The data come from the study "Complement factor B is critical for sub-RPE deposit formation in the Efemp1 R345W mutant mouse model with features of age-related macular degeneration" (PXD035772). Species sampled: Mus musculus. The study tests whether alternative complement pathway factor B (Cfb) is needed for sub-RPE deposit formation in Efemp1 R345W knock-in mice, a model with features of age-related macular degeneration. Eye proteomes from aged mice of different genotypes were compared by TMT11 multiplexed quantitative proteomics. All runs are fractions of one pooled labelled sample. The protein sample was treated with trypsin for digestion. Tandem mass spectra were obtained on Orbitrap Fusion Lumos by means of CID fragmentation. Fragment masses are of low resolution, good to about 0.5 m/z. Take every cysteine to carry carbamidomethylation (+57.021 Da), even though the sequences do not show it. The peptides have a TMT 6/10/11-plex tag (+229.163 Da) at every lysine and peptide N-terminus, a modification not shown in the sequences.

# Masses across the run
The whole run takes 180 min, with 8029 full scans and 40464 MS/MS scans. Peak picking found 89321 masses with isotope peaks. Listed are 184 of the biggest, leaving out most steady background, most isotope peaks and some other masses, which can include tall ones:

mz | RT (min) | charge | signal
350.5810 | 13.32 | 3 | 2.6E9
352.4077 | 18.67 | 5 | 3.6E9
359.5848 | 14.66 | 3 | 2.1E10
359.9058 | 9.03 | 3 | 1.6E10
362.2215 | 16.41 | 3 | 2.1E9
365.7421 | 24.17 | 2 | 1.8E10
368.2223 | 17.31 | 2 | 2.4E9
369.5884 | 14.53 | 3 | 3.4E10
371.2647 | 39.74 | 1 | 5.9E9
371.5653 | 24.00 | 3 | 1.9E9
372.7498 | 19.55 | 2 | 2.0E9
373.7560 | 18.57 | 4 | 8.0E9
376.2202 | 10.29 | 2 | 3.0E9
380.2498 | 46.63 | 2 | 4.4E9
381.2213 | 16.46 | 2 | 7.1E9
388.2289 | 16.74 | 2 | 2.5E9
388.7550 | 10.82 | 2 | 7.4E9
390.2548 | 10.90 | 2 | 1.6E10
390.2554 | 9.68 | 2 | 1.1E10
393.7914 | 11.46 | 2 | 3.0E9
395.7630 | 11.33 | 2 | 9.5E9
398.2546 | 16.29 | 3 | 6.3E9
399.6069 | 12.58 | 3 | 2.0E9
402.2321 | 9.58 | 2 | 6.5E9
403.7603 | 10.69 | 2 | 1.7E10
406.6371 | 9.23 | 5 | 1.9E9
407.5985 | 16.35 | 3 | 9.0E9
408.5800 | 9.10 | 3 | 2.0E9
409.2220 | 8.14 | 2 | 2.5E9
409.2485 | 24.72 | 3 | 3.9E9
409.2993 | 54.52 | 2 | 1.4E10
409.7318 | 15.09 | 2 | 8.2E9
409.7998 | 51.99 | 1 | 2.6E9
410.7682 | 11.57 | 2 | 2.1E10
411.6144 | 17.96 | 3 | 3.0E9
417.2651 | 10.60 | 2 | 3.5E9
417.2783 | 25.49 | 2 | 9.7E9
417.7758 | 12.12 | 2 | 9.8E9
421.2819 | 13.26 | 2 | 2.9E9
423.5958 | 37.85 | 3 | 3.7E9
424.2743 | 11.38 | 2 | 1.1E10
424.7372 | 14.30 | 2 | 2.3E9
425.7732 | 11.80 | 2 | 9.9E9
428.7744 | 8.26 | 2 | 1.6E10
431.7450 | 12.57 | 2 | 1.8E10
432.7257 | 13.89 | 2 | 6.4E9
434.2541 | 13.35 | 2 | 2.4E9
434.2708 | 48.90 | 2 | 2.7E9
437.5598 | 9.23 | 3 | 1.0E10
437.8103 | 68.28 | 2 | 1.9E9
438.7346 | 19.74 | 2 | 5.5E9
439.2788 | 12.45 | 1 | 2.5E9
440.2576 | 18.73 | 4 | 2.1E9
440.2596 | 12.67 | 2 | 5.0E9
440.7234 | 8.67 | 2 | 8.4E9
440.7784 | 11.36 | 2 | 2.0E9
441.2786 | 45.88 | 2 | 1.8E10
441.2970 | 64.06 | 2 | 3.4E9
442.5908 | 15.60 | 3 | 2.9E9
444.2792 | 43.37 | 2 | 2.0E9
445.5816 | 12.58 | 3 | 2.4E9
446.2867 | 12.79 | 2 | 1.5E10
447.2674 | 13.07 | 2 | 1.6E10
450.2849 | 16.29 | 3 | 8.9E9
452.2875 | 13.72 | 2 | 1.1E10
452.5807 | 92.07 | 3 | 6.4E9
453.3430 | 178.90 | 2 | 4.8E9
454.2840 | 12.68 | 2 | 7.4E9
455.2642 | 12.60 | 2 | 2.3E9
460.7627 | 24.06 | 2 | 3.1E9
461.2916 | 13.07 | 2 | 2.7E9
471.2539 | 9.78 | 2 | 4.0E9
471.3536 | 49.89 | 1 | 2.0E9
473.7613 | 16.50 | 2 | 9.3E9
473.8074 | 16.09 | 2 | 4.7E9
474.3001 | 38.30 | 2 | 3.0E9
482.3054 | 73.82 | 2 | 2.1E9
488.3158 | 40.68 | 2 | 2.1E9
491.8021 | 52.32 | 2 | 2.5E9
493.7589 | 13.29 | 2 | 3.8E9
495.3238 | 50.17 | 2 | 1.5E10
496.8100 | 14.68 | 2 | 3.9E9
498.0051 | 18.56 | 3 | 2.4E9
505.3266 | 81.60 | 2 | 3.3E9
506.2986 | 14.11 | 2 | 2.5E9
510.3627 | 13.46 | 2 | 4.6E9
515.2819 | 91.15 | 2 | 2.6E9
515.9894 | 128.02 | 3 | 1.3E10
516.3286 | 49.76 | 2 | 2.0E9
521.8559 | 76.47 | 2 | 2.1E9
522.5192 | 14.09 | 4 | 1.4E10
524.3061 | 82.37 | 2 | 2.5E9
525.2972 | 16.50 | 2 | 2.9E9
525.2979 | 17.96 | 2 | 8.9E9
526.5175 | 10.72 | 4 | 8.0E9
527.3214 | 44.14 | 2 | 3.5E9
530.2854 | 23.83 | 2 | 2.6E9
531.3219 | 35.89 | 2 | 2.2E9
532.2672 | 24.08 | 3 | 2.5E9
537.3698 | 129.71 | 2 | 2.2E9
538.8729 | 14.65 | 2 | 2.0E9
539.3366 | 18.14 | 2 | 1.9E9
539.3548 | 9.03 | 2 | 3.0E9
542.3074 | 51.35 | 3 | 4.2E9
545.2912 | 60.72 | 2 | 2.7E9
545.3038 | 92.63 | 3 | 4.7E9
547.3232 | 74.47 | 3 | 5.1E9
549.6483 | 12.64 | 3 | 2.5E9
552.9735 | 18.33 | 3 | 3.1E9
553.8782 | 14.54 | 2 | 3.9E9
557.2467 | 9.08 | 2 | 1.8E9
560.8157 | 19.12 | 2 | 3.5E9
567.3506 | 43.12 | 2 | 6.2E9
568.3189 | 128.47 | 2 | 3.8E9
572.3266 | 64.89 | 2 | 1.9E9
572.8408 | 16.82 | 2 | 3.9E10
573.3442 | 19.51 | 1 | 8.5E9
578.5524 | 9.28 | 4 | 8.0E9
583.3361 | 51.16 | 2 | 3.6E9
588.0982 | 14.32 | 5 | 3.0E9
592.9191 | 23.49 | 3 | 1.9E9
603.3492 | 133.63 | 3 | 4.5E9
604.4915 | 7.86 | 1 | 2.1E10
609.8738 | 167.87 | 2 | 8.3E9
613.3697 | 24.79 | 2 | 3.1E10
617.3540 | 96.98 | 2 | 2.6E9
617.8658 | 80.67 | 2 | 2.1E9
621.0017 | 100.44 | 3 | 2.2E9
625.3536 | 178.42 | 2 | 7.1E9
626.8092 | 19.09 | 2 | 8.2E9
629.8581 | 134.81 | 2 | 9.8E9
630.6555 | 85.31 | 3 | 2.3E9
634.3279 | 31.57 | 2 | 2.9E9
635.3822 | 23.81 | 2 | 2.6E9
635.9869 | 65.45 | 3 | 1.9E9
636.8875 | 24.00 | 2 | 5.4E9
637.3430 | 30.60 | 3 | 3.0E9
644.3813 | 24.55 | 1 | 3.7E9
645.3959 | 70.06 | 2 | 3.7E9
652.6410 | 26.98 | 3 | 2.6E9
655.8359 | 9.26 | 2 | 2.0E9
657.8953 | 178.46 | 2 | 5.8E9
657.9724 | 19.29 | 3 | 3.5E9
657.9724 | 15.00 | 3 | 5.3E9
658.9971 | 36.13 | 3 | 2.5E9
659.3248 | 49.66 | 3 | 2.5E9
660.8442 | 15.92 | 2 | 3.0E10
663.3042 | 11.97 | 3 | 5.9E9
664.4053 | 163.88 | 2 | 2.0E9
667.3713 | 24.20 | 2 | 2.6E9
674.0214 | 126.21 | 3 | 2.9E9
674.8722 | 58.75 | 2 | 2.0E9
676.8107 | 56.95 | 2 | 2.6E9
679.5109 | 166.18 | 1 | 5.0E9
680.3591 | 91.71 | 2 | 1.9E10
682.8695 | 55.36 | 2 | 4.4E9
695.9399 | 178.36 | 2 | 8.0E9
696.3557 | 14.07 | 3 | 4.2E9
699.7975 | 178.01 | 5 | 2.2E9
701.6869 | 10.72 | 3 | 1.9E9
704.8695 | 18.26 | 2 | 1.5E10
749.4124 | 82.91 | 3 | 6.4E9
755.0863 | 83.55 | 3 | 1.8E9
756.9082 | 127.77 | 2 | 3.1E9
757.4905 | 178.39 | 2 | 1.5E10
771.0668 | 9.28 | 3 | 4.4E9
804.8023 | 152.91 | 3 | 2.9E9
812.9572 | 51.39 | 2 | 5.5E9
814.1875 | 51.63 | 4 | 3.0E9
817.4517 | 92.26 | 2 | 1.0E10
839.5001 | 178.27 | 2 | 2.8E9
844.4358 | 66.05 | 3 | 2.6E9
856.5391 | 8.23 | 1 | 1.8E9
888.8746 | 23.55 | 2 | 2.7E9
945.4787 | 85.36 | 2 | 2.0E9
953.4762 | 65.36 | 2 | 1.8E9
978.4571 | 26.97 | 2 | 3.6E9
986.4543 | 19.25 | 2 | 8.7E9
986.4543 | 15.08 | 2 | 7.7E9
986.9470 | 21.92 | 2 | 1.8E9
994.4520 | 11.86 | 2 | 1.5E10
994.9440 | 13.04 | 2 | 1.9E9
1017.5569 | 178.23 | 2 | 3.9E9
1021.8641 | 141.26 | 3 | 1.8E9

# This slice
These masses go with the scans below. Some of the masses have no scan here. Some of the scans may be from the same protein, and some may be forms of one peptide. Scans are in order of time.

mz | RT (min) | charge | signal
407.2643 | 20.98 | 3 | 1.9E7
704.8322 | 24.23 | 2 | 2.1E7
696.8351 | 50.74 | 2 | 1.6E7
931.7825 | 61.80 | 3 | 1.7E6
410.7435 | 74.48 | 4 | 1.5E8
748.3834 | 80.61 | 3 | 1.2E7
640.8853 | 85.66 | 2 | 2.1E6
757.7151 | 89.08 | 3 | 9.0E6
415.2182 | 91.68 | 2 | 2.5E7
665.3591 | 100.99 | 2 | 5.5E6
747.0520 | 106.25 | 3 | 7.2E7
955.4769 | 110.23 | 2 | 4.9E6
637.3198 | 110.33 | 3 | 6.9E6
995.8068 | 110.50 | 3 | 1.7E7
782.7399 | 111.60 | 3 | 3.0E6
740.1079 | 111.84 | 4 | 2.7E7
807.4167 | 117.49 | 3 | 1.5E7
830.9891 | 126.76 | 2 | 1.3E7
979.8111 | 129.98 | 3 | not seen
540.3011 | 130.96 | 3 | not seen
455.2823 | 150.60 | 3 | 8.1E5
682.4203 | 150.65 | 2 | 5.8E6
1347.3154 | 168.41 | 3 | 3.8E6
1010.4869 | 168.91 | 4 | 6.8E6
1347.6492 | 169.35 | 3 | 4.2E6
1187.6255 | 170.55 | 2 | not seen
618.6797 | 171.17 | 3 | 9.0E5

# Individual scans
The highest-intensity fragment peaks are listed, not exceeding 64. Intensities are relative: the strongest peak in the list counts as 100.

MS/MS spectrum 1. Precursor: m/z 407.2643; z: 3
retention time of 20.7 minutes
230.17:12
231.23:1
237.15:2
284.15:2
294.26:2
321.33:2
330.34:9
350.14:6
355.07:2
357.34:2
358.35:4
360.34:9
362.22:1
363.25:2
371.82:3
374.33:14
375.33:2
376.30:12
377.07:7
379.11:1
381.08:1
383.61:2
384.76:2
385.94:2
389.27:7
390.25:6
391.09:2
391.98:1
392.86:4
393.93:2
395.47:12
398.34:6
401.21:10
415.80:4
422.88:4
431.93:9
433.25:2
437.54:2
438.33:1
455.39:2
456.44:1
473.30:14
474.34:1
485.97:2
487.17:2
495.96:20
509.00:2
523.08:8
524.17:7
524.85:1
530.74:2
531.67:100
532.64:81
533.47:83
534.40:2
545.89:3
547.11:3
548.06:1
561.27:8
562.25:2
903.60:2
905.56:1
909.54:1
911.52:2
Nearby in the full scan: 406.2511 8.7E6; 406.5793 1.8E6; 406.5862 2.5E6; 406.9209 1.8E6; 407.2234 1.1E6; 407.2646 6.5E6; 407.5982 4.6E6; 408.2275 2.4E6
Best candidate: SIGFLPK (90%)
Source protein: General transcription factor 3C polypeptide 1 (Gtf3c1, Q8K284)
Marked peaks: 376.30: y1 | 473.30: y2 | 395.47: y5++ | 487.17: b3 | 374.33: b5++ | 422.88: b6++ | 455.39: y2-H2O | 401.21: precursor-H2O+++ | 474.34: y2 isotope

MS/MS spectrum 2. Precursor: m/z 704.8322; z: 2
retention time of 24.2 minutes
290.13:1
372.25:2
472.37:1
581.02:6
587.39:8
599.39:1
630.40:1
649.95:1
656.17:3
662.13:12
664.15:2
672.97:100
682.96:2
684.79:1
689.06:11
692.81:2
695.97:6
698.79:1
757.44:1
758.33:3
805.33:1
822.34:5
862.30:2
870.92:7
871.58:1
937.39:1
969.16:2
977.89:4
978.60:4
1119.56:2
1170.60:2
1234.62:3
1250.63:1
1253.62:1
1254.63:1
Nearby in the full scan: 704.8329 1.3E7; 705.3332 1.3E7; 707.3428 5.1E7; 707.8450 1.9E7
Best candidate: LEDQM[Oxidation]QEDR (90%)
Source protein: Caveolae-associated protein 2 (Cavin2, Q63918)
Marked peaks: 822.34: y6 | 472.37: b2 | 587.39: b3 | 1119.56: b7 | 1234.62: b8 | 695.97: precursor-H2O++

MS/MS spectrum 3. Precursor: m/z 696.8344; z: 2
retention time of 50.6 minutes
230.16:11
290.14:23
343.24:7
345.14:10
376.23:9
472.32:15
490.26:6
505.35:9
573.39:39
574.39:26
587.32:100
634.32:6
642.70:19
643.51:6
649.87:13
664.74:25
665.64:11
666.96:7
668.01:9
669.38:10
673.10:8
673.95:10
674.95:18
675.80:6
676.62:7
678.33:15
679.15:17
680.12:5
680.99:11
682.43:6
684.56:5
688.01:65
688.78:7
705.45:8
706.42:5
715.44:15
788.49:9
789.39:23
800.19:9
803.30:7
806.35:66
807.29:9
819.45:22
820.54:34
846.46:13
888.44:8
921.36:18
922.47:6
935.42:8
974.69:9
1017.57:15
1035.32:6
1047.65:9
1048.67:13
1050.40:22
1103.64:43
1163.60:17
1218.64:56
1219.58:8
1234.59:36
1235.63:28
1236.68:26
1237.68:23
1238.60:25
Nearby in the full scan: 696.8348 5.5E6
Compared with scan 2, the neutral mass is about 16.00 Da lighter. Shared peaks include scan 2's b2 and b3. Moved by the same mass: that scan's b7 to 1103.64, b8 to 1218.64, y6 to 806.35.
Best candidate: LEDQMQEDR (99%)
Source protein: Caveolae-associated protein 2 (Cavin2, Q63918)
Marked peaks: 290.14: y2 | 678.33: y5 | 806.35: y6 | 921.36: y7 | 1050.40: y8 | 343.24: b1 | 472.32: b2 | 587.32: b3 | 715.44: b4 | 846.46: b5 | 1103.64: b7 | 1218.64: b8 | 688.01: precursor-H2O++ | 807.29: y6 isotope | 922.47: y7 isotope | 1219.58: b8 isotope

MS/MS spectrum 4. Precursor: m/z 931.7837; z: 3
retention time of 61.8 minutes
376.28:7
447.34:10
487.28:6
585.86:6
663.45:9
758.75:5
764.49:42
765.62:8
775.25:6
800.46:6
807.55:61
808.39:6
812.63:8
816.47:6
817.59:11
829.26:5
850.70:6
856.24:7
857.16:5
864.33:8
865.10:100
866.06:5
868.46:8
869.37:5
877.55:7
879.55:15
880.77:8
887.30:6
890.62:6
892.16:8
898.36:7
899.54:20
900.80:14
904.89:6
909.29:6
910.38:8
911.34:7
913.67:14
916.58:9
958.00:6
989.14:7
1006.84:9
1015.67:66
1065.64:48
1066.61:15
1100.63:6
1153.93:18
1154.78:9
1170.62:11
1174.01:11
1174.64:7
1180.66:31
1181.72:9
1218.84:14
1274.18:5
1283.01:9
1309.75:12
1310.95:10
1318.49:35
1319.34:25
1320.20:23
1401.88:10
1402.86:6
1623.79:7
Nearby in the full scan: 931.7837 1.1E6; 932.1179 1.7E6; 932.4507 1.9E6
Best candidate: QESSRPGAQPSSGDDWDTSEAK (99%)
Source protein: General transcription factor 3C polypeptide 1 (Gtf3c1, Q8K284)
Marked peaks: 376.28: y1 | 447.34: y2 | 663.45: y4 | 764.49: y5 | 879.55: y6 | 1065.64: y7 | 1180.66: y8 | 1623.79: y13 | 812.63: y13++ | 989.14: y17++ | 1153.93: y20++ | 1218.84: y21++ | 487.28: b2 | 817.59: b5 | 1170.62: b9 | 585.86: b9++ | 807.55: b14++ | 865.10: b15++ | 958.00: b16++ | 1015.67: b17++ | 1174.01: b20++ | 800.46: b5-NH3 | 1100.63: b19-H2O++ | 1006.84: b17-H2O++ or b17-NH3++ | 765.62: y5 isotope | 1066.61: y7 isotope | 1181.72: y8 isotope

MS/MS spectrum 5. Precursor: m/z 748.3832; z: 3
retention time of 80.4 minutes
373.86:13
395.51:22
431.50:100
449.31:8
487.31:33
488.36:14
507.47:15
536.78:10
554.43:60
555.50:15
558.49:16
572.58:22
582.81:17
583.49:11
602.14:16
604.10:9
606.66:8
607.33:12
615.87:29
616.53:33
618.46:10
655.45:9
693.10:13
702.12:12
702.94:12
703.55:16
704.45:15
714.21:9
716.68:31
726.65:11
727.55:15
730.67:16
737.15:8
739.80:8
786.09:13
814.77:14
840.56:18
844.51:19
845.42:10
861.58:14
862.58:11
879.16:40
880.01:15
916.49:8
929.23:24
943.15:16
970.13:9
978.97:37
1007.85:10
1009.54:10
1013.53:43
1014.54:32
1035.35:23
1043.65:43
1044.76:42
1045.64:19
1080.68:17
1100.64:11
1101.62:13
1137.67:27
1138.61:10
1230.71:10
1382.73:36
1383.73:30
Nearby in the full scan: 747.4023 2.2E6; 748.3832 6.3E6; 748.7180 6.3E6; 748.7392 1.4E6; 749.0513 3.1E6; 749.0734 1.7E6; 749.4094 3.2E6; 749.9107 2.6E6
Best candidate: GW[Trp->Kynurenin]LRDPNASPGDAGEQAIR (85%); something unlisted (15%)
Source protein: Vinculin (Vcl, Q64727)
Marked peaks: 487.31: y4 | 916.49: y9 | 1013.53: y10 | 507.47: y10++ | 1100.64: y11 | 1382.73: y14 | 373.86: b4++ | 861.58: b5 | 431.50: b5++ | 536.78: b7++ | 572.58: b8++ | 1230.71: b9 | 615.87: b9++ | 693.10: b11++ | 786.09: b13++ | 814.77: b14++ | 879.16: b15++ | 943.15: b16++ | 1035.35: b18++ | 844.51: b5-NH3 | 449.31: a2 | 655.45: b10-H2O++ or y6-H2O | 978.97: y18++ or b17++ | 488.36: y4 isotope | 845.42: b5-NH3 isotope | 1014.54: y10 isotope | 1383.73: y14 isotope

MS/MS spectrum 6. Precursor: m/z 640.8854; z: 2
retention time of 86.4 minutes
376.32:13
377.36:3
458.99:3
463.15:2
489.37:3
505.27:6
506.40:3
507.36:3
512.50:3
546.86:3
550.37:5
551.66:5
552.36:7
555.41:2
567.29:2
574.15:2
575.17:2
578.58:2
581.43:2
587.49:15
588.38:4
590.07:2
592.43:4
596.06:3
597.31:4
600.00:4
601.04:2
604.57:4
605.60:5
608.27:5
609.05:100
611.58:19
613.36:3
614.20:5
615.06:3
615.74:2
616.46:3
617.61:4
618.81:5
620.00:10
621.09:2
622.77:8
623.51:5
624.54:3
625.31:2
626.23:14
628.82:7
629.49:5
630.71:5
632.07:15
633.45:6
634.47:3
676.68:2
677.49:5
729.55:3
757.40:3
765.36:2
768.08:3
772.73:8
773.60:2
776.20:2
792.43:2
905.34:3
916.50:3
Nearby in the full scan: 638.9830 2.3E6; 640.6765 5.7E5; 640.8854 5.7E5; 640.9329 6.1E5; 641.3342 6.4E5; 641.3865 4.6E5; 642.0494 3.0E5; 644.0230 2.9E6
Best candidate: FSAQLEK (40%); QFSALEK (20%); something unlisted (40%)
More than one peptide fits the precursor and some of the fragments.
Source protein: Glycogen phosphorylase, brain form (Pygb, Q8CI94), if the peptide is right
Marked peaks, taking the likeliest candidate: 376.32: y1 | 505.27: y2 | 507.36: a3 | 632.07: precursor-H2O++ | 506.40: y2 isotope

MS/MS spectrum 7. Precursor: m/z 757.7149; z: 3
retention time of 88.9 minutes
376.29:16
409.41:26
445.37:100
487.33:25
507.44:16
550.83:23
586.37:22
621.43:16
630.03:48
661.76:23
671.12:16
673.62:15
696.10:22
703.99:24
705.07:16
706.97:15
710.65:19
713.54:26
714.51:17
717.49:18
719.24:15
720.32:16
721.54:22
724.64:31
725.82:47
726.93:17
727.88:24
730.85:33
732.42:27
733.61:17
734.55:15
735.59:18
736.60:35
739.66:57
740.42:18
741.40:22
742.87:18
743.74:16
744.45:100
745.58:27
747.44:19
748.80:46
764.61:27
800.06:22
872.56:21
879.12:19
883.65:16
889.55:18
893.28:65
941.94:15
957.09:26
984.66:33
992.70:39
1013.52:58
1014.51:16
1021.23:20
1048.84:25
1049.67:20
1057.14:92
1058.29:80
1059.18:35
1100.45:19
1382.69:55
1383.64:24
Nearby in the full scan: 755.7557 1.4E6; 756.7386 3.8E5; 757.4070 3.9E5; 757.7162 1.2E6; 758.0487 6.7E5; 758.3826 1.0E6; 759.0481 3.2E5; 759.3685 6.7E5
Compared with scan 5, this peptide measures about 28.00 Da heavier. Shared peaks include scan 5's y4, y10, y10++ and y14. Moved by the same mass, divided by the ion's charge: that scan's b5 to 889.55, b5++ to 445.37, b9++ to 630.03, b11++ to 706.97, b13++ to 800.06.
Best candidate: GW[Dioxidation]LRDPNASPGDAGEQAIR (75%); something unlisted (25%)
Source protein: Vinculin (Vcl, Q64727), if the peptide is right
Marked peaks: 487.33: y4 | 673.62: y6 | 744.45: y7 | 1013.52: y10 | 507.44: y10++ | 1382.69: y14 | 889.55: b5 | 445.37: b5++ | 630.03: b9++ | 706.97: b11++ | 764.61: b12++ | 800.06: b13++ | 893.28: b15++ | 957.09: b16++ | 992.70: b17++ | 872.56: b5-NH3 | 550.83: y11++ or b7++ | 586.37: y12++ or b8++ | 1100.45: y11 or b7 | 745.58: y7 isotope | 1014.51: y10 isotope | 1383.64: y14 isotope

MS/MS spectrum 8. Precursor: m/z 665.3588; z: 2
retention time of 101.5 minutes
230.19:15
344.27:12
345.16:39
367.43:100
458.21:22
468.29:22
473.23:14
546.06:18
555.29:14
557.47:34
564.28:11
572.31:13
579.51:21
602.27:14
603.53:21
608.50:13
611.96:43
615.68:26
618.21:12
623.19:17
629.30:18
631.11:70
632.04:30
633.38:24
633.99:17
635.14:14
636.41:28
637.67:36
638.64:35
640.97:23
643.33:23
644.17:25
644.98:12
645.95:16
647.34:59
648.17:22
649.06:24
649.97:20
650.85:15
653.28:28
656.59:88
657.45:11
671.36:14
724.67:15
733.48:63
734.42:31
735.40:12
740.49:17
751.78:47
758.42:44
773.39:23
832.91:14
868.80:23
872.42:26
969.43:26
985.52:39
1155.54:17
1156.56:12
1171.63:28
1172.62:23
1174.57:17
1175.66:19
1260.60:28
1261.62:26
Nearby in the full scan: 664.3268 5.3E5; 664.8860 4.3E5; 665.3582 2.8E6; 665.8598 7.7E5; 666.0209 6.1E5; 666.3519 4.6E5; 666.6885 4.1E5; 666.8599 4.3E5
Best candidate: DLVNSPNWR (99%)
Source protein: Desmocollin-2 (Dsc2, P55292)
Marked peaks: 572.31: y4 | 773.39: y6 | 872.42: y7 | 985.52: y8 | 345.16: b1 | 557.47: b3 | 671.36: b4 | 758.42: b5 | 969.43: b7 | 1155.54: b8 | 555.29: y4-NH3 | 653.28: b4-H2O | 740.49: b5-H2O | 458.21: b2 or y3-NH3 | 656.59: precursor-H2O++ | 1156.56: b8 isotope

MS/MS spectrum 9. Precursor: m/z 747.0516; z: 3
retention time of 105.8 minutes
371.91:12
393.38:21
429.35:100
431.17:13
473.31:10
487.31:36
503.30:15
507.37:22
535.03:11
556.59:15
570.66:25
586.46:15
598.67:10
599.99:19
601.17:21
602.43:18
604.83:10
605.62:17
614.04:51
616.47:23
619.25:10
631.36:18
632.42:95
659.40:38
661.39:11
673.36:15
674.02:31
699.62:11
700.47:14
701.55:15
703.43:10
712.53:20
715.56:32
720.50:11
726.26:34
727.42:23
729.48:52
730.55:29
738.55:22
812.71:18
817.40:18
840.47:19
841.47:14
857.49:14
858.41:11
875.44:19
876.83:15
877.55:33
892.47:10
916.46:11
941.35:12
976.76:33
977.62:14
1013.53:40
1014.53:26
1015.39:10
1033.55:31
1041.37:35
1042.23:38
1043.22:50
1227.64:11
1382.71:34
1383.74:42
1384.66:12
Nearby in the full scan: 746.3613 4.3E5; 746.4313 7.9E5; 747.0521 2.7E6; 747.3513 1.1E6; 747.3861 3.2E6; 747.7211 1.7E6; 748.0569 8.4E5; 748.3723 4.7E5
Compared with scan 5, this peptide measures about 3.99 Da lighter. The peaks in common include scan 5's y4, y9, y10, y10++ and y14. Shifted by that mass, divided by the ion's charge: that scan's b4++ to 371.91, b5 to 857.49, b5++ to 429.35, b7++ to 535.03, b8++ to 570.66.
Best candidate: GWLRDPNASPGDAGEQAIR (99%)
Source protein: Vinculin (Vcl, Q64727)
Marked peaks: 487.31: y4 | 616.47: y5 | 673.36: y6 | 916.46: y9 | 1013.53: y10 | 507.37: y10++ | 1382.71: y14 | 473.31: b2 | 371.91: b4++ | 857.49: b5 | 429.35: b5++ | 535.03: b7++ | 570.66: b8++ | 614.04: b9++ | 812.71: b14++ | 876.83: b15++ | 941.35: b16++ | 976.76: b17++ | 840.47: b5-NH3 | 604.83: b9-H2O++ | 586.46: b3 or y12++ | 1014.53: y10 isotope

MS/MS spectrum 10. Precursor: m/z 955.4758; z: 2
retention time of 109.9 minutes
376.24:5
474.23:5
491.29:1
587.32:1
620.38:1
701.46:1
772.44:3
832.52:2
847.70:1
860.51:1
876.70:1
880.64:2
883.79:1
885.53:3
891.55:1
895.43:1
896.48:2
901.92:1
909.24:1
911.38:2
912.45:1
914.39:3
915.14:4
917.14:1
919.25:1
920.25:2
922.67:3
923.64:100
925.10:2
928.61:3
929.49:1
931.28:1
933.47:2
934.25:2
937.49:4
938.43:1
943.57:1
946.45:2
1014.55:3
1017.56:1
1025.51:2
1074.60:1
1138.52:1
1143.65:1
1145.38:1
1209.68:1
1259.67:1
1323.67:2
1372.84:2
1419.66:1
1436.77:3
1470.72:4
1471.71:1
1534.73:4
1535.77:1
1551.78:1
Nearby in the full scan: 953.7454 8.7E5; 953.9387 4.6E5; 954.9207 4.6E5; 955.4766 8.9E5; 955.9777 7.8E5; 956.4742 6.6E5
Best candidate: EDINAIEM[Oxidation]EEDK (99%)
Source protein: RNA-binding protein 25 (Rbm25, B2RY56)
Marked peaks: 376.24: y1 | 1025.51: y6 | 1436.77: y10 | 474.23: b2 | 772.44: b5 | 885.53: b6 | 1014.55: b7

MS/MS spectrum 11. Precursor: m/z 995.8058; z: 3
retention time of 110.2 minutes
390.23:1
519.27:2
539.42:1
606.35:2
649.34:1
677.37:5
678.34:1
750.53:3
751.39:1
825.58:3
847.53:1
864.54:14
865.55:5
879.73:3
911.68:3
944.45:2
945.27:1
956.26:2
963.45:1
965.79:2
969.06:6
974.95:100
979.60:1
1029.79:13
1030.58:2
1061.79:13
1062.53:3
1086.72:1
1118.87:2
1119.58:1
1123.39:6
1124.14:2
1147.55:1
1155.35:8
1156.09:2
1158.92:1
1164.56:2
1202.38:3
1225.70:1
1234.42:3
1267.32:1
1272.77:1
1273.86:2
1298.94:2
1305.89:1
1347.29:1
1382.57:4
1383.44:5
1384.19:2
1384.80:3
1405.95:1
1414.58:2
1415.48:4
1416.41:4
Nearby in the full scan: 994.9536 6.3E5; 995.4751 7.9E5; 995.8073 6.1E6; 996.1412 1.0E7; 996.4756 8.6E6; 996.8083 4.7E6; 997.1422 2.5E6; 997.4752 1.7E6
Best candidate: CESAPGCGVW[Dioxidation]QRPM[Oxidation]IDNPNYK (50%); CESAP[Oxidation]GCGVW[Dioxidation]QRPMIDNPNYK (20%); CESAPGCGVW[Dioxidation]QRP[Oxidation]MIDNPNYK (15%); something unlisted (15%)
Localization is not certain.
Source protein: Calnexin (Canx, P35564)
Marked peaks, taking the likeliest candidate: 750.53: y4 | 864.54: y5 | 1155.35: y17++ | 1234.42: y19++ | 1298.94: y20++ | 519.27: b2 | 606.35: b3 | 677.37: b4 | 825.58: b12++ | 1061.79: b16++ | 678.34: b4 isotope | 751.39: y4 isotope | 865.55: y5 isotope

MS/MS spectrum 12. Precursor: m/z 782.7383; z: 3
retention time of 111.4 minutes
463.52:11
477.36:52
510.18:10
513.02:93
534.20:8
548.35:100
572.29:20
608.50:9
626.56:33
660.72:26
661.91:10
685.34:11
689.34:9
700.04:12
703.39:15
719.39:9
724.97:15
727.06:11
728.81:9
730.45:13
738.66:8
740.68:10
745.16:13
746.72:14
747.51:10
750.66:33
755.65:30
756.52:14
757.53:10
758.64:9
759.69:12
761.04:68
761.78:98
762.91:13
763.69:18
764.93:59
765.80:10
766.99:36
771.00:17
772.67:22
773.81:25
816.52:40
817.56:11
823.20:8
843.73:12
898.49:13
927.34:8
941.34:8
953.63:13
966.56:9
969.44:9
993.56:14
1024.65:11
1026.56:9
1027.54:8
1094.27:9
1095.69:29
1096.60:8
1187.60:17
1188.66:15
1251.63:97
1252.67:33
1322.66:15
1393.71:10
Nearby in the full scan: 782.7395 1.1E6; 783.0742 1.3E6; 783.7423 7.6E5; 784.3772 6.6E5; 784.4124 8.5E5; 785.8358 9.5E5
Best candidate: AEATTLHAAPQGAAM[Oxidation]AVSTFR (90%)
Source protein: Complement component C8 gamma chain (C8g, Q8VCG4)
Marked peaks: 510.18: y4 | 898.49: y8 | 969.44: y9 | 1026.56: y10 | 1251.63: y12 | 626.56: y12++ | 1322.66: y13 | 1393.71: y14 | 703.39: b5 | 816.52: b6 | 477.36: b7++ | 1024.65: b8 | 513.02: b8++ | 1095.69: b9 | 548.35: b9++ | 689.34: b12++ | 724.97: b13++ | 685.34: b5-H2O | 953.63: b7 or b18-H2O++ | 817.56: b6 isotope | 1096.60: b9 isotope | 1252.67: y12 isotope

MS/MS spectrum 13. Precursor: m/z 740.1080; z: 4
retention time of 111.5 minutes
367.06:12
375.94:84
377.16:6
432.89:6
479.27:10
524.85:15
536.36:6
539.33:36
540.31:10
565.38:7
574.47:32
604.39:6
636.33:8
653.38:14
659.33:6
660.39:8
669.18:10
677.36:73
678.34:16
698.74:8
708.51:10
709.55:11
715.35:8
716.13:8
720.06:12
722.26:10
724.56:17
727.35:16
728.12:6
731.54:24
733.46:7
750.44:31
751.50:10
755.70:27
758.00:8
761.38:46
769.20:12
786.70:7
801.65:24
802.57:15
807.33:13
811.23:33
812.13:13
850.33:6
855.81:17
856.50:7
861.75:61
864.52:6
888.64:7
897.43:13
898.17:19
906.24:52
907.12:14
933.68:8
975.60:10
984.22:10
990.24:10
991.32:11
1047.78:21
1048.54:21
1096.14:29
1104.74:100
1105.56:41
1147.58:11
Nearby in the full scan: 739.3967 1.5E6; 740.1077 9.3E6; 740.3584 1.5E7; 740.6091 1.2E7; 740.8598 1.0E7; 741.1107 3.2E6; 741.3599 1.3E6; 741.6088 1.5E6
Best candidate: CESAPGCGVW[Trp->Kynurenin]QRPM[Oxidation]IDNPNYK (55%); CESAPGCGVW[Trp->Kynurenin]QRP[Oxidation]MIDNPNYK (20%); something unlisted (25%)
Localization is not certain.
Source protein: Calnexin (Canx, P35564), if the peptide is right
Marked peaks, taking the likeliest candidate: 539.33: y2 | 653.38: y3 | 750.44: y4 | 375.94: y4++ | 864.52: y5 | 432.89: y5++ | 906.24: y12++ | 604.39: y12+++ | 984.22: y14++ | 761.38: y17+++ | 677.36: b4 | 991.32: b7 | 1147.58: b9 | 574.47: b9++ | 933.68: b14++ | 990.24: b15++ | 1047.78: b16++ | 1104.74: b17++ | 636.33: y3-NH3 | 659.33: b4-H2O | 724.56: b11-H2O++ | 669.18: b10++ or y9++ | 811.23: y11++ or b12++ | 540.31: y2 isotope | 678.34: b4 isotope | 751.50: y4 isotope

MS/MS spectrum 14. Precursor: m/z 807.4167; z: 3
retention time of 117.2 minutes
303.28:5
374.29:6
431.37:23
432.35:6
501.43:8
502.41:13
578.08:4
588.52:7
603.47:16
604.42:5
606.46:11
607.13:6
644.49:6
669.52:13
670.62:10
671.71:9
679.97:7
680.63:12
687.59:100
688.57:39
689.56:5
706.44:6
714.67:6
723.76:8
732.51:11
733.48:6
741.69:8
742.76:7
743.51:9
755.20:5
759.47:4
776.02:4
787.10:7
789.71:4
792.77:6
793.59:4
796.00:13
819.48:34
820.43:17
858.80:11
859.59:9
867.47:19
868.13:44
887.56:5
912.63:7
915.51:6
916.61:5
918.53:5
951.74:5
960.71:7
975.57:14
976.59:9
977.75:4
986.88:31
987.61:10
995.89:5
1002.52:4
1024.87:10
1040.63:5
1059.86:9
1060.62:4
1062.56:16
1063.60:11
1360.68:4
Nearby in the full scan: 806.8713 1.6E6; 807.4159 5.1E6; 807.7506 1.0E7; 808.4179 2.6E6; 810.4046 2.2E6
Best candidate: SLASVPQQNGFSGVSETAGAQR (99%)
Source protein: Synaptopodin-2 (Synpo2, Q91YE8)
Marked peaks: 303.28: y2 | 374.29: y3 | 431.37: y4 | 502.41: y5 | 603.47: y6 | 732.51: y7 | 819.48: y8 | 918.53: y9 | 975.57: y10 | 1062.56: y11 | 755.20: y15++ | 867.47: y17++ | 501.43: b3 | 588.52: b4 | 687.59: b5 | 912.63: b7 | 1040.63: b8 | 606.46: b10++ | 679.97: b11++ | 1059.86: b20++ | 669.52: b5-H2O | 986.88: b18-H2O++ | 432.35: y4 isotope | 604.42: y6 isotope | 688.57: b5 isotope | 733.48: y7 isotope | 820.43: y8 isotope | 976.59: y10 isotope | 1063.60: y11 isotope

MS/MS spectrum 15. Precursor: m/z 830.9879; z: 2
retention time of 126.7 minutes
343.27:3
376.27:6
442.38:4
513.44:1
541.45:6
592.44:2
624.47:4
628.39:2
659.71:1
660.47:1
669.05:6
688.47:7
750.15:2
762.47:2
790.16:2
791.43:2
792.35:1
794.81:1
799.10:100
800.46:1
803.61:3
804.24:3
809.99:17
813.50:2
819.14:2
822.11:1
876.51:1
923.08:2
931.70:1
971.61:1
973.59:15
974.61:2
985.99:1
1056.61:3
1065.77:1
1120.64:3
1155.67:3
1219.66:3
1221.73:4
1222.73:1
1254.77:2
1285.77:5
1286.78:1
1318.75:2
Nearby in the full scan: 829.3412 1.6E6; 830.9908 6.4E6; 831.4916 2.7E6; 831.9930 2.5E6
Best candidate: IVVM[Oxidation]PGGGITDK (99%)
Source protein: Copper homeostasis protein cutC homolog (Cutc, Q9D8X1)
Marked peaks: 376.27: y1 | 762.47: y5 | 973.59: y8 | 1120.64: y9 | 1219.66: y10 | 1318.75: y11 | 343.27: b1 | 442.38: b2 | 541.45: b3 | 1285.77: b11 | 513.44: a3 | 974.61: y8 isotope | 1286.78: b11 isotope

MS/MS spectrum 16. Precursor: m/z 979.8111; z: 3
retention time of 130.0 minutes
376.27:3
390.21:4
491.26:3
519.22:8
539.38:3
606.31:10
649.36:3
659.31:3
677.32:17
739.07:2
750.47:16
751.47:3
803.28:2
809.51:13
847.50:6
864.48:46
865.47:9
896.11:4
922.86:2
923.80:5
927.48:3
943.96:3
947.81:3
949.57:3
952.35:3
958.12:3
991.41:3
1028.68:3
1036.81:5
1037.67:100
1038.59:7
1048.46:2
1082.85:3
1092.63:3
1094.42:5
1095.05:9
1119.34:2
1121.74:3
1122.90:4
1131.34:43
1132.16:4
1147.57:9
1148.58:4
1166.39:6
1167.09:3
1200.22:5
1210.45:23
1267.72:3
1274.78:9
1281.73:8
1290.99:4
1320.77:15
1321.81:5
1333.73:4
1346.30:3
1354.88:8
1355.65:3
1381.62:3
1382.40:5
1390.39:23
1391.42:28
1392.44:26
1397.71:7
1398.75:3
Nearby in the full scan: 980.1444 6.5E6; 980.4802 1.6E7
Best candidate: CESAPGCGVWQRPMIDNPNYK (99%)
Source protein: Calnexin (Canx, P35564)
Marked peaks: 376.27: y1 | 539.38: y2 | 750.47: y4 | 864.48: y5 | 1092.63: y7 | 1320.77: y9 | 739.07: y10++ | 896.11: y12++ | 1131.34: y17++ | 1210.45: y19++ | 1274.78: y20++ | 390.21: b1 | 519.22: b2 | 606.31: b3 | 677.32: b4 | 991.41: b7 | 1048.46: b8 | 1147.57: b9 | 1333.73: b10 | 809.51: b12++ | 1037.67: b16++ | 1200.22: b19++ | 1281.73: b20++ | 847.50: y5-NH3 | 659.31: b4-H2O | 491.26: a2 | 751.47: y4 isotope | 865.47: y5 isotope | 1148.58: b9 isotope | 1321.81: y9 isotope

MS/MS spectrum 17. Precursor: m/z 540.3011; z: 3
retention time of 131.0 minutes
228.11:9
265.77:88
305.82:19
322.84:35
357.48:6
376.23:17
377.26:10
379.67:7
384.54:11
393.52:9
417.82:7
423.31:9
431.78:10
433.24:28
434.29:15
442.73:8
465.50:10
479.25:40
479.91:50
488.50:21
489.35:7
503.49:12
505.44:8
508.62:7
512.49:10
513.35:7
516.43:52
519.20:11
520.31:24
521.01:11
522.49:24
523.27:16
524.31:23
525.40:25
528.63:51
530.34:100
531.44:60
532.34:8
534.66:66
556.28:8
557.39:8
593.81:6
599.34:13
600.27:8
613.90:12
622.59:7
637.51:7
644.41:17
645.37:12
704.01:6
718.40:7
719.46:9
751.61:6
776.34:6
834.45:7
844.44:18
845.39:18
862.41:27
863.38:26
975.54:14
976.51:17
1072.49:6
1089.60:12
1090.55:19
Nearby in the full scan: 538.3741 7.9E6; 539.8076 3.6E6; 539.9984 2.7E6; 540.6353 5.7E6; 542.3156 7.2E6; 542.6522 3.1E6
Best candidate: EIDMGSLNPGK (99%)
Source protein: Hexokinase-2 (Hk2, O08528)
Marked peaks: 376.23: y1 | 433.24: y2 | 530.34: y3 | 265.77: y3++ | 644.41: y4 | 322.84: y4++ | 844.44: y6 | 516.43: y8++ | 718.40: b4 | 862.41: b6 | 431.78: b6++ | 975.54: b7 | 488.50: b7++ | 1089.60: b8 | 593.81: b9++ | 479.25: b7-H2O++ | 1072.49: b8-NH3 | 534.66: precursor-H2O+++

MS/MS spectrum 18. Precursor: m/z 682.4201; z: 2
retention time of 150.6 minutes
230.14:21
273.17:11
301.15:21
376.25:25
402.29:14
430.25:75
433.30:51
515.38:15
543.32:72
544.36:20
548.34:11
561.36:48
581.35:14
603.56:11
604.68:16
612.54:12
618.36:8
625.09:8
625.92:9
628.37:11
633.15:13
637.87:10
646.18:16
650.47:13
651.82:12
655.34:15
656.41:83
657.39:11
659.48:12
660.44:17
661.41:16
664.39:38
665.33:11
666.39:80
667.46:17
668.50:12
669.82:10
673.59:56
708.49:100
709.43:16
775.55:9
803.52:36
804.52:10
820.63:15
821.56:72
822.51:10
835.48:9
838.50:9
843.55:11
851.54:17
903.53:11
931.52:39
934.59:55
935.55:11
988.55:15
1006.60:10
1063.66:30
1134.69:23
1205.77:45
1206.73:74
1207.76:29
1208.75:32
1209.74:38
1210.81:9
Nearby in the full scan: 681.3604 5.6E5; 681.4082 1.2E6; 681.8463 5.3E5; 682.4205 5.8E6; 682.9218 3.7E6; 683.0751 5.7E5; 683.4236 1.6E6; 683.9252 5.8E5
Best candidate: AELLFQGK (99%)
Source protein: Hexokinase-2 (Hk2, O08528)
Marked peaks: 376.25: y1 | 433.30: y2 | 561.36: y3 | 708.49: y4 | 821.56: y5 | 934.59: y6 | 1063.66: y7 | 301.15: b1 | 430.25: b2 | 543.32: b3 | 656.41: b4 | 803.52: b5 | 931.52: b6 | 988.55: b7 | 273.17: a1 | 402.29: a2 | 515.38: a3 | 903.53: a6 | 673.59: precursor-H2O++ | 657.39: b4 isotope | 709.43: y4 isotope | 822.51: y5 isotope | 935.55: y6 isotope

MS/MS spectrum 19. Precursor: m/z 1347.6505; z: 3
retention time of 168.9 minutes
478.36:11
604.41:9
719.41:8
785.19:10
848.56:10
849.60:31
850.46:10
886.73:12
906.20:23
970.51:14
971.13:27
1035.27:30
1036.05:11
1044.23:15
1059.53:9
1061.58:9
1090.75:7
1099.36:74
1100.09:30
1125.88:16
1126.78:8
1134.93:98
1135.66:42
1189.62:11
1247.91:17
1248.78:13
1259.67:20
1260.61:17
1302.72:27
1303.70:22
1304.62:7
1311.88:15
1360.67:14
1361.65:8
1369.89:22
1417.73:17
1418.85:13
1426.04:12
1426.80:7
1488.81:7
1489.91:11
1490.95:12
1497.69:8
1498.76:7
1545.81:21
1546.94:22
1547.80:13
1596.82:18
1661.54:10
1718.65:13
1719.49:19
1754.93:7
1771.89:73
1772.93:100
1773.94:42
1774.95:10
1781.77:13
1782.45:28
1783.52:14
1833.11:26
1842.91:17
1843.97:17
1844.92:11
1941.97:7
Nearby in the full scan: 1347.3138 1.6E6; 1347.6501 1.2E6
Best candidate: TFPPEEEAETHAELEEQ[Deamidated]APEGADIQNVEDEVK selected as M+1 (80%); TFPPEEEAETHAELEEQAPEGADIQNVEDEVK selected as M+2 (10%)
A deamidated peptide is hard to tell from a heavier isotope of the unmodified one.
Source protein: Aspartyl/asparaginyl beta-hydroxylase (Asph, Q8BSY0)
Marked peaks, taking the likeliest candidate: 604.41: y3 | 719.41: y4 | 848.56: y5 | 1061.58: y7 | 1189.62: y8 | 1302.72: y9 | 1417.73: y10 | 1488.81: y11 | 1545.81: y12 | 1771.89: y14 | 886.73: y14++ | 1842.91: y15 | 1781.77: y30++ | 478.36: b2 | 1059.53: b7 | 1259.67: b9 | 1360.67: b10 | 1497.69: b11 | 785.19: b12++ | 849.60: b13++ | 906.20: b14++ | 970.51: b15++ | 1035.27: b16++ | 1099.36: b17++ | 1134.93: b18++ | 1247.91: b20++ | 1369.89: b23++ | 1426.04: b24++ | 1596.82: b27++ | 1661.54: b28++ | 1718.65: b29++ | 1833.11: b31++ | 1754.93: y14-NH3 | 1772.93: y30-H2O++ | 1090.75: b17-H2O++ | 1546.94: y26-H2O++ or b26++ | 1260.61: b9 isotope | 1303.70: y9 isotope | 1361.65: b10 isotope | 1418.85: y10 isotope | 1498.76: b11 isotope | 1843.97: y15 isotope

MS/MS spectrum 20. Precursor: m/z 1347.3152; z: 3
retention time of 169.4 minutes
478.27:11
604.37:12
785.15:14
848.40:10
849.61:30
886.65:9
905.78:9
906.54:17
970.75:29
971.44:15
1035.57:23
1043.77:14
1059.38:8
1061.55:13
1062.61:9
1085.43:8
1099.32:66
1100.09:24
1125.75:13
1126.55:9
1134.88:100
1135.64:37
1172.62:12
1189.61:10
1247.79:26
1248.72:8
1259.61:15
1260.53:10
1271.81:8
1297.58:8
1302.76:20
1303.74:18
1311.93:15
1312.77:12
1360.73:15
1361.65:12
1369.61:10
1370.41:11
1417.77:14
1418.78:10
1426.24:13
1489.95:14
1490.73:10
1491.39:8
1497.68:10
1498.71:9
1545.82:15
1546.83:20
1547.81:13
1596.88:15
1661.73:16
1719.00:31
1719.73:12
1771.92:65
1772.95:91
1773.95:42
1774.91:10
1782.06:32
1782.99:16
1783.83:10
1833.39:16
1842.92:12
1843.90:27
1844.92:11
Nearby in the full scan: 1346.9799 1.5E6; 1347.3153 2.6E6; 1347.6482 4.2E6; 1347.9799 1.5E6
Best candidate: TFPPEEEAETHAELEEQ[Deamidated]APEGADIQNVEDEVK (25%); TFPPEEEAETHAELEEQAPEGADIQNVEDEVK selected as M+1 (20%); something unlisted (55%)
A deamidated peptide is hard to tell from a heavier isotope of the unmodified one.
Source protein: Aspartyl/asparaginyl beta-hydroxylase (Asph, Q8BSY0), if the peptide is right
Marked peaks, taking the likeliest candidate: 604.37: y3 | 848.40: y5 | 1061.55: y7 | 1189.61: y8 | 1302.76: y9 | 1417.77: y10 | 1545.82: y12 | 1771.92: y14 | 886.65: y14++ | 1842.92: y15 | 1491.39: y25++ | 1782.06: y30++ | 478.27: b2 | 1259.61: b9 | 1497.68: b11 | 785.15: b12++ | 849.61: b13++ | 1099.32: b17++ | 1134.88: b18++ | 1369.61: b23++ | 1426.24: b24++ | 1596.88: b27++ | 1661.73: b28++ | 1719.00: b29++ | 1772.95: y30-H2O++ | 970.75: b15++ or y24+++ | 1360.73: b10 or b23-H2O++ | 1062.61: y7 isotope | 1260.53: b9 isotope | 1303.74: y9 isotope | 1418.78: y10 isotope | 1498.71: b11 isotope

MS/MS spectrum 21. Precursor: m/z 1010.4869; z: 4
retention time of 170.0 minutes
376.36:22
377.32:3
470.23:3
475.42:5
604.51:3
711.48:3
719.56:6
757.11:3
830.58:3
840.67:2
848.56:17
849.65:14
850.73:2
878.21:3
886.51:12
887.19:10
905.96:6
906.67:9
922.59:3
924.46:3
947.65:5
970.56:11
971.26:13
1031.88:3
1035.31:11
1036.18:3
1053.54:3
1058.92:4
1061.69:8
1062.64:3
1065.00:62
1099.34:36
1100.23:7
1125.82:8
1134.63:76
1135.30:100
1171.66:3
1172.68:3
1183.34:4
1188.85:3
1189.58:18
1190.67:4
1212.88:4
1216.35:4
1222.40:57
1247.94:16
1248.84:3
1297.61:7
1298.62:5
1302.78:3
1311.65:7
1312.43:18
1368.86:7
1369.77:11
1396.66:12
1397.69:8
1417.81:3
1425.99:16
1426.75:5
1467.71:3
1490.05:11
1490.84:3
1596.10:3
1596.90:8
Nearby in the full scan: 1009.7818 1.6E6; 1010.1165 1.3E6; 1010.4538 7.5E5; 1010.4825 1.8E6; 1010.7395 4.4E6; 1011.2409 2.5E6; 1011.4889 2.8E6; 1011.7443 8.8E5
Best candidate: TFPPEEEAETHAELEEQAPEGADIQNVEDEVK (99%)
Source protein: Aspartyl/asparaginyl beta-hydroxylase (Asph, Q8BSY0)
Marked peaks: 376.36: y1 | 475.42: y2 | 604.51: y3 | 719.56: y4 | 848.56: y5 | 947.65: y6 | 1061.69: y7 | 1189.58: y8 | 1302.78: y9 | 1417.81: y10 | 886.51: y14++ | 1035.31: b16++ | 1099.34: b17++ | 1134.63: b18++ | 1183.34: b19++ | 1247.94: b20++ | 1311.65: b22++ | 1425.99: b24++ | 1490.05: b25++ | 830.58: y5-H2O | 1172.68: y8-NH3 | 1125.82: b18-H2O++ | 970.56: b15++ or y24+++ | 377.32: y1 isotope | 1062.64: y7 isotope | 1190.67: y8 isotope

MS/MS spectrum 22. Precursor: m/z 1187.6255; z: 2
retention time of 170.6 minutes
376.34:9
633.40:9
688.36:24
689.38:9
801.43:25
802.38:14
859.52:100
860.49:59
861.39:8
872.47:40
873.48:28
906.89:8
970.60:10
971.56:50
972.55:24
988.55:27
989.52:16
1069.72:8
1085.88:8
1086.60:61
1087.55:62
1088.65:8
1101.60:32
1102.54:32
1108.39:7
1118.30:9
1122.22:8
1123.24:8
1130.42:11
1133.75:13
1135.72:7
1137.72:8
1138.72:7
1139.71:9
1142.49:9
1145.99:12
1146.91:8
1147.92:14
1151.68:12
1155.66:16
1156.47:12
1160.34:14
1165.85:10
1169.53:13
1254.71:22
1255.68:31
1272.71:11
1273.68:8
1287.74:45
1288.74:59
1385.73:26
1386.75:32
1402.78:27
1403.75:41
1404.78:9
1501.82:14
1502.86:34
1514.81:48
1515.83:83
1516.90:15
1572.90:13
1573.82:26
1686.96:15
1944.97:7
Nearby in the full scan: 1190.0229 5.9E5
Best candidate: AEEELAVDSVLEPEQEK selected as M+1 (99%)
Source protein: Eukaryotic translation initiation factor 4 gamma 3 (Eif4g3, Q80XI3)
Marked peaks: 376.34: y1 | 633.40: y3 | 859.52: y5 | 988.55: y6 | 1101.60: y7 | 1287.74: y9 | 1402.78: y10 | 1501.82: y11 | 1572.90: y12 | 688.36: b4 | 801.43: b5 | 872.47: b6 | 971.56: b7 | 1086.60: b8 | 1272.71: b10 | 1385.73: b11 | 1514.81: b12 | 970.60: y6-H2O | 1155.66: b9-H2O | 1254.71: b10-H2O | 689.38: b4 isotope | 802.38: b5 isotope | 860.49: y5 isotope | 873.48: b6 isotope | 989.52: y6 isotope | 1156.47: b9-H2O isotope | 1273.68: b10 isotope

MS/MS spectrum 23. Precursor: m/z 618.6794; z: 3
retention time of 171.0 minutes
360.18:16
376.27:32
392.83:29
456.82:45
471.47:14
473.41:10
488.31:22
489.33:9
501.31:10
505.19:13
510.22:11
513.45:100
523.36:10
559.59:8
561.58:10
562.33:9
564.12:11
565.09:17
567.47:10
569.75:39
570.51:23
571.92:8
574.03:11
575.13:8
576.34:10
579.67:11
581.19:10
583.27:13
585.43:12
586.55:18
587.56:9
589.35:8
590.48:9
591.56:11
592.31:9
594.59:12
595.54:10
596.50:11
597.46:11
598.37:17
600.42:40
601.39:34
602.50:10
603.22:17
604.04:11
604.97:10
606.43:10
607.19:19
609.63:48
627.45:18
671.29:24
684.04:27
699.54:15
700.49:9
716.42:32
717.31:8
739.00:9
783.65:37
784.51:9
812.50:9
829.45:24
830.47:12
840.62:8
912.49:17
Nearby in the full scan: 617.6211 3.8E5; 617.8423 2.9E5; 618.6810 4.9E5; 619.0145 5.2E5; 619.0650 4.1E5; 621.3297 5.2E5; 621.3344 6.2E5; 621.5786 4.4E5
Best candidate: DTPQLQLLDLQANR (99%)
Source protein: Leucine-rich repeat, immunoglobulin-like domain and transmembrane domain-containing protein 1 (Lrit1, Q8K099)
Marked peaks: 360.18: y3 | 488.31: y4 | 601.39: y5 | 716.42: y6 | 829.45: y7 | 671.29: b4 | 912.49: b6 | 513.45: b7++ | 569.75: b8++ | 627.45: b9++ | 684.04: b10++ | 783.65: b12++ | 840.62: b13++ | 489.33: y4 isotope | 602.50: y5 isotope | 717.31: y6 isotope | 830.47: y7 isotope

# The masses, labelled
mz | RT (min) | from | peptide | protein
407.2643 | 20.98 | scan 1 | SIGFLPK | Gtf3c1
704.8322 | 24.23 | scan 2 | LEDQM[Oxidation]QEDR | Cavin2
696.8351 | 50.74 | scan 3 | LEDQMQEDR | Cavin2
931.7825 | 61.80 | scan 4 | QESSRPGAQPSSGDDWDTSEAK | Gtf3c1
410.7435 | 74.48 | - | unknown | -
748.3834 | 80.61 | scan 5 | GW[Trp->Kynurenin]LRDPNASPGDAGEQAIR | Vcl
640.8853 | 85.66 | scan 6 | FSAQLEK (only a guess) | Pygb, if the peptide is right
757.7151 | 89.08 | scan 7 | GW[Dioxidation]LRDPNASPGDAGEQAIR (uncertain) | Vcl, if the peptide is right
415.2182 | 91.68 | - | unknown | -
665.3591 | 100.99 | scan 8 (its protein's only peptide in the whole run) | DLVNSPNWR | Dsc2 (rests on one peptide)
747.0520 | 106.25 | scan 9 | GWLRDPNASPGDAGEQAIR | Vcl
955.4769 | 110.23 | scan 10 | EDINAIEM[Oxidation]EEDK | Rbm25
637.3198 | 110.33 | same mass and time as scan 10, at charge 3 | EDINAIEM[Oxidation]EEDK | Rbm25
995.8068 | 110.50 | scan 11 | CESAPGCGVW[Dioxidation]QRPM[Oxidation]IDNPNYK (site uncertain) | Canx
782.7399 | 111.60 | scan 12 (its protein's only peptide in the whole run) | AEATTLHAAPQGAAM[Oxidation]AVSTFR | C8g (rests on one peptide)
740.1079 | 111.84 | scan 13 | CESAPGCGVW[Trp->Kynurenin]QRPM[Oxidation]IDNPNYK (uncertain) | Canx, if the peptide is right
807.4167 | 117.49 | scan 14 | SLASVPQQNGFSGVSETAGAQR | Synpo2
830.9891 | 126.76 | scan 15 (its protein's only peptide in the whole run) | IVVM[Oxidation]PGGGITDK | Cutc (rests on one peptide)
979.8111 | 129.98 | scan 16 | CESAPGCGVWQRPMIDNPNYK | Canx
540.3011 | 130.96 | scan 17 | EIDMGSLNPGK | Hk2
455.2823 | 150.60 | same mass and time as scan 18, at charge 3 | AELLFQGK | Hk2
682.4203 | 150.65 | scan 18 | AELLFQGK | Hk2
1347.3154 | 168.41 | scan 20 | TFPPEEEAETHAELEEQ[Deamidated]APEGADIQNVEDEVK (only a guess) | Asph, if the peptide is right
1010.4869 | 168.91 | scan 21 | TFPPEEEAETHAELEEQAPEGADIQNVEDEVK | Asph
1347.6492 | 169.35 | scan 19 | TFPPEEEAETHAELEEQ[Deamidated]APEGADIQNVEDEVK selected as M+1 (uncertain) | Asph
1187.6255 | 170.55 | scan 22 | AEEELAVDSVLEPEQEK selected as M+1 | Eif4g3
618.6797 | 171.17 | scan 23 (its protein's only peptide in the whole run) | DTPQLQLLDLQANR | Lrit1 (rests on one peptide)

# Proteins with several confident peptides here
- Scans 1 and 4: 2 peptides of General transcription factor 3C polypeptide 1 (Gtf3c1, Q8K284). These scans cover residues 790-796 and 834-855 of its 2101 residues.
- Scans 17 and 18: 2 peptides of Hexokinase-2 (Hk2, O08528). These scans cover residues 280-290 and 316-323 of its 917 residues.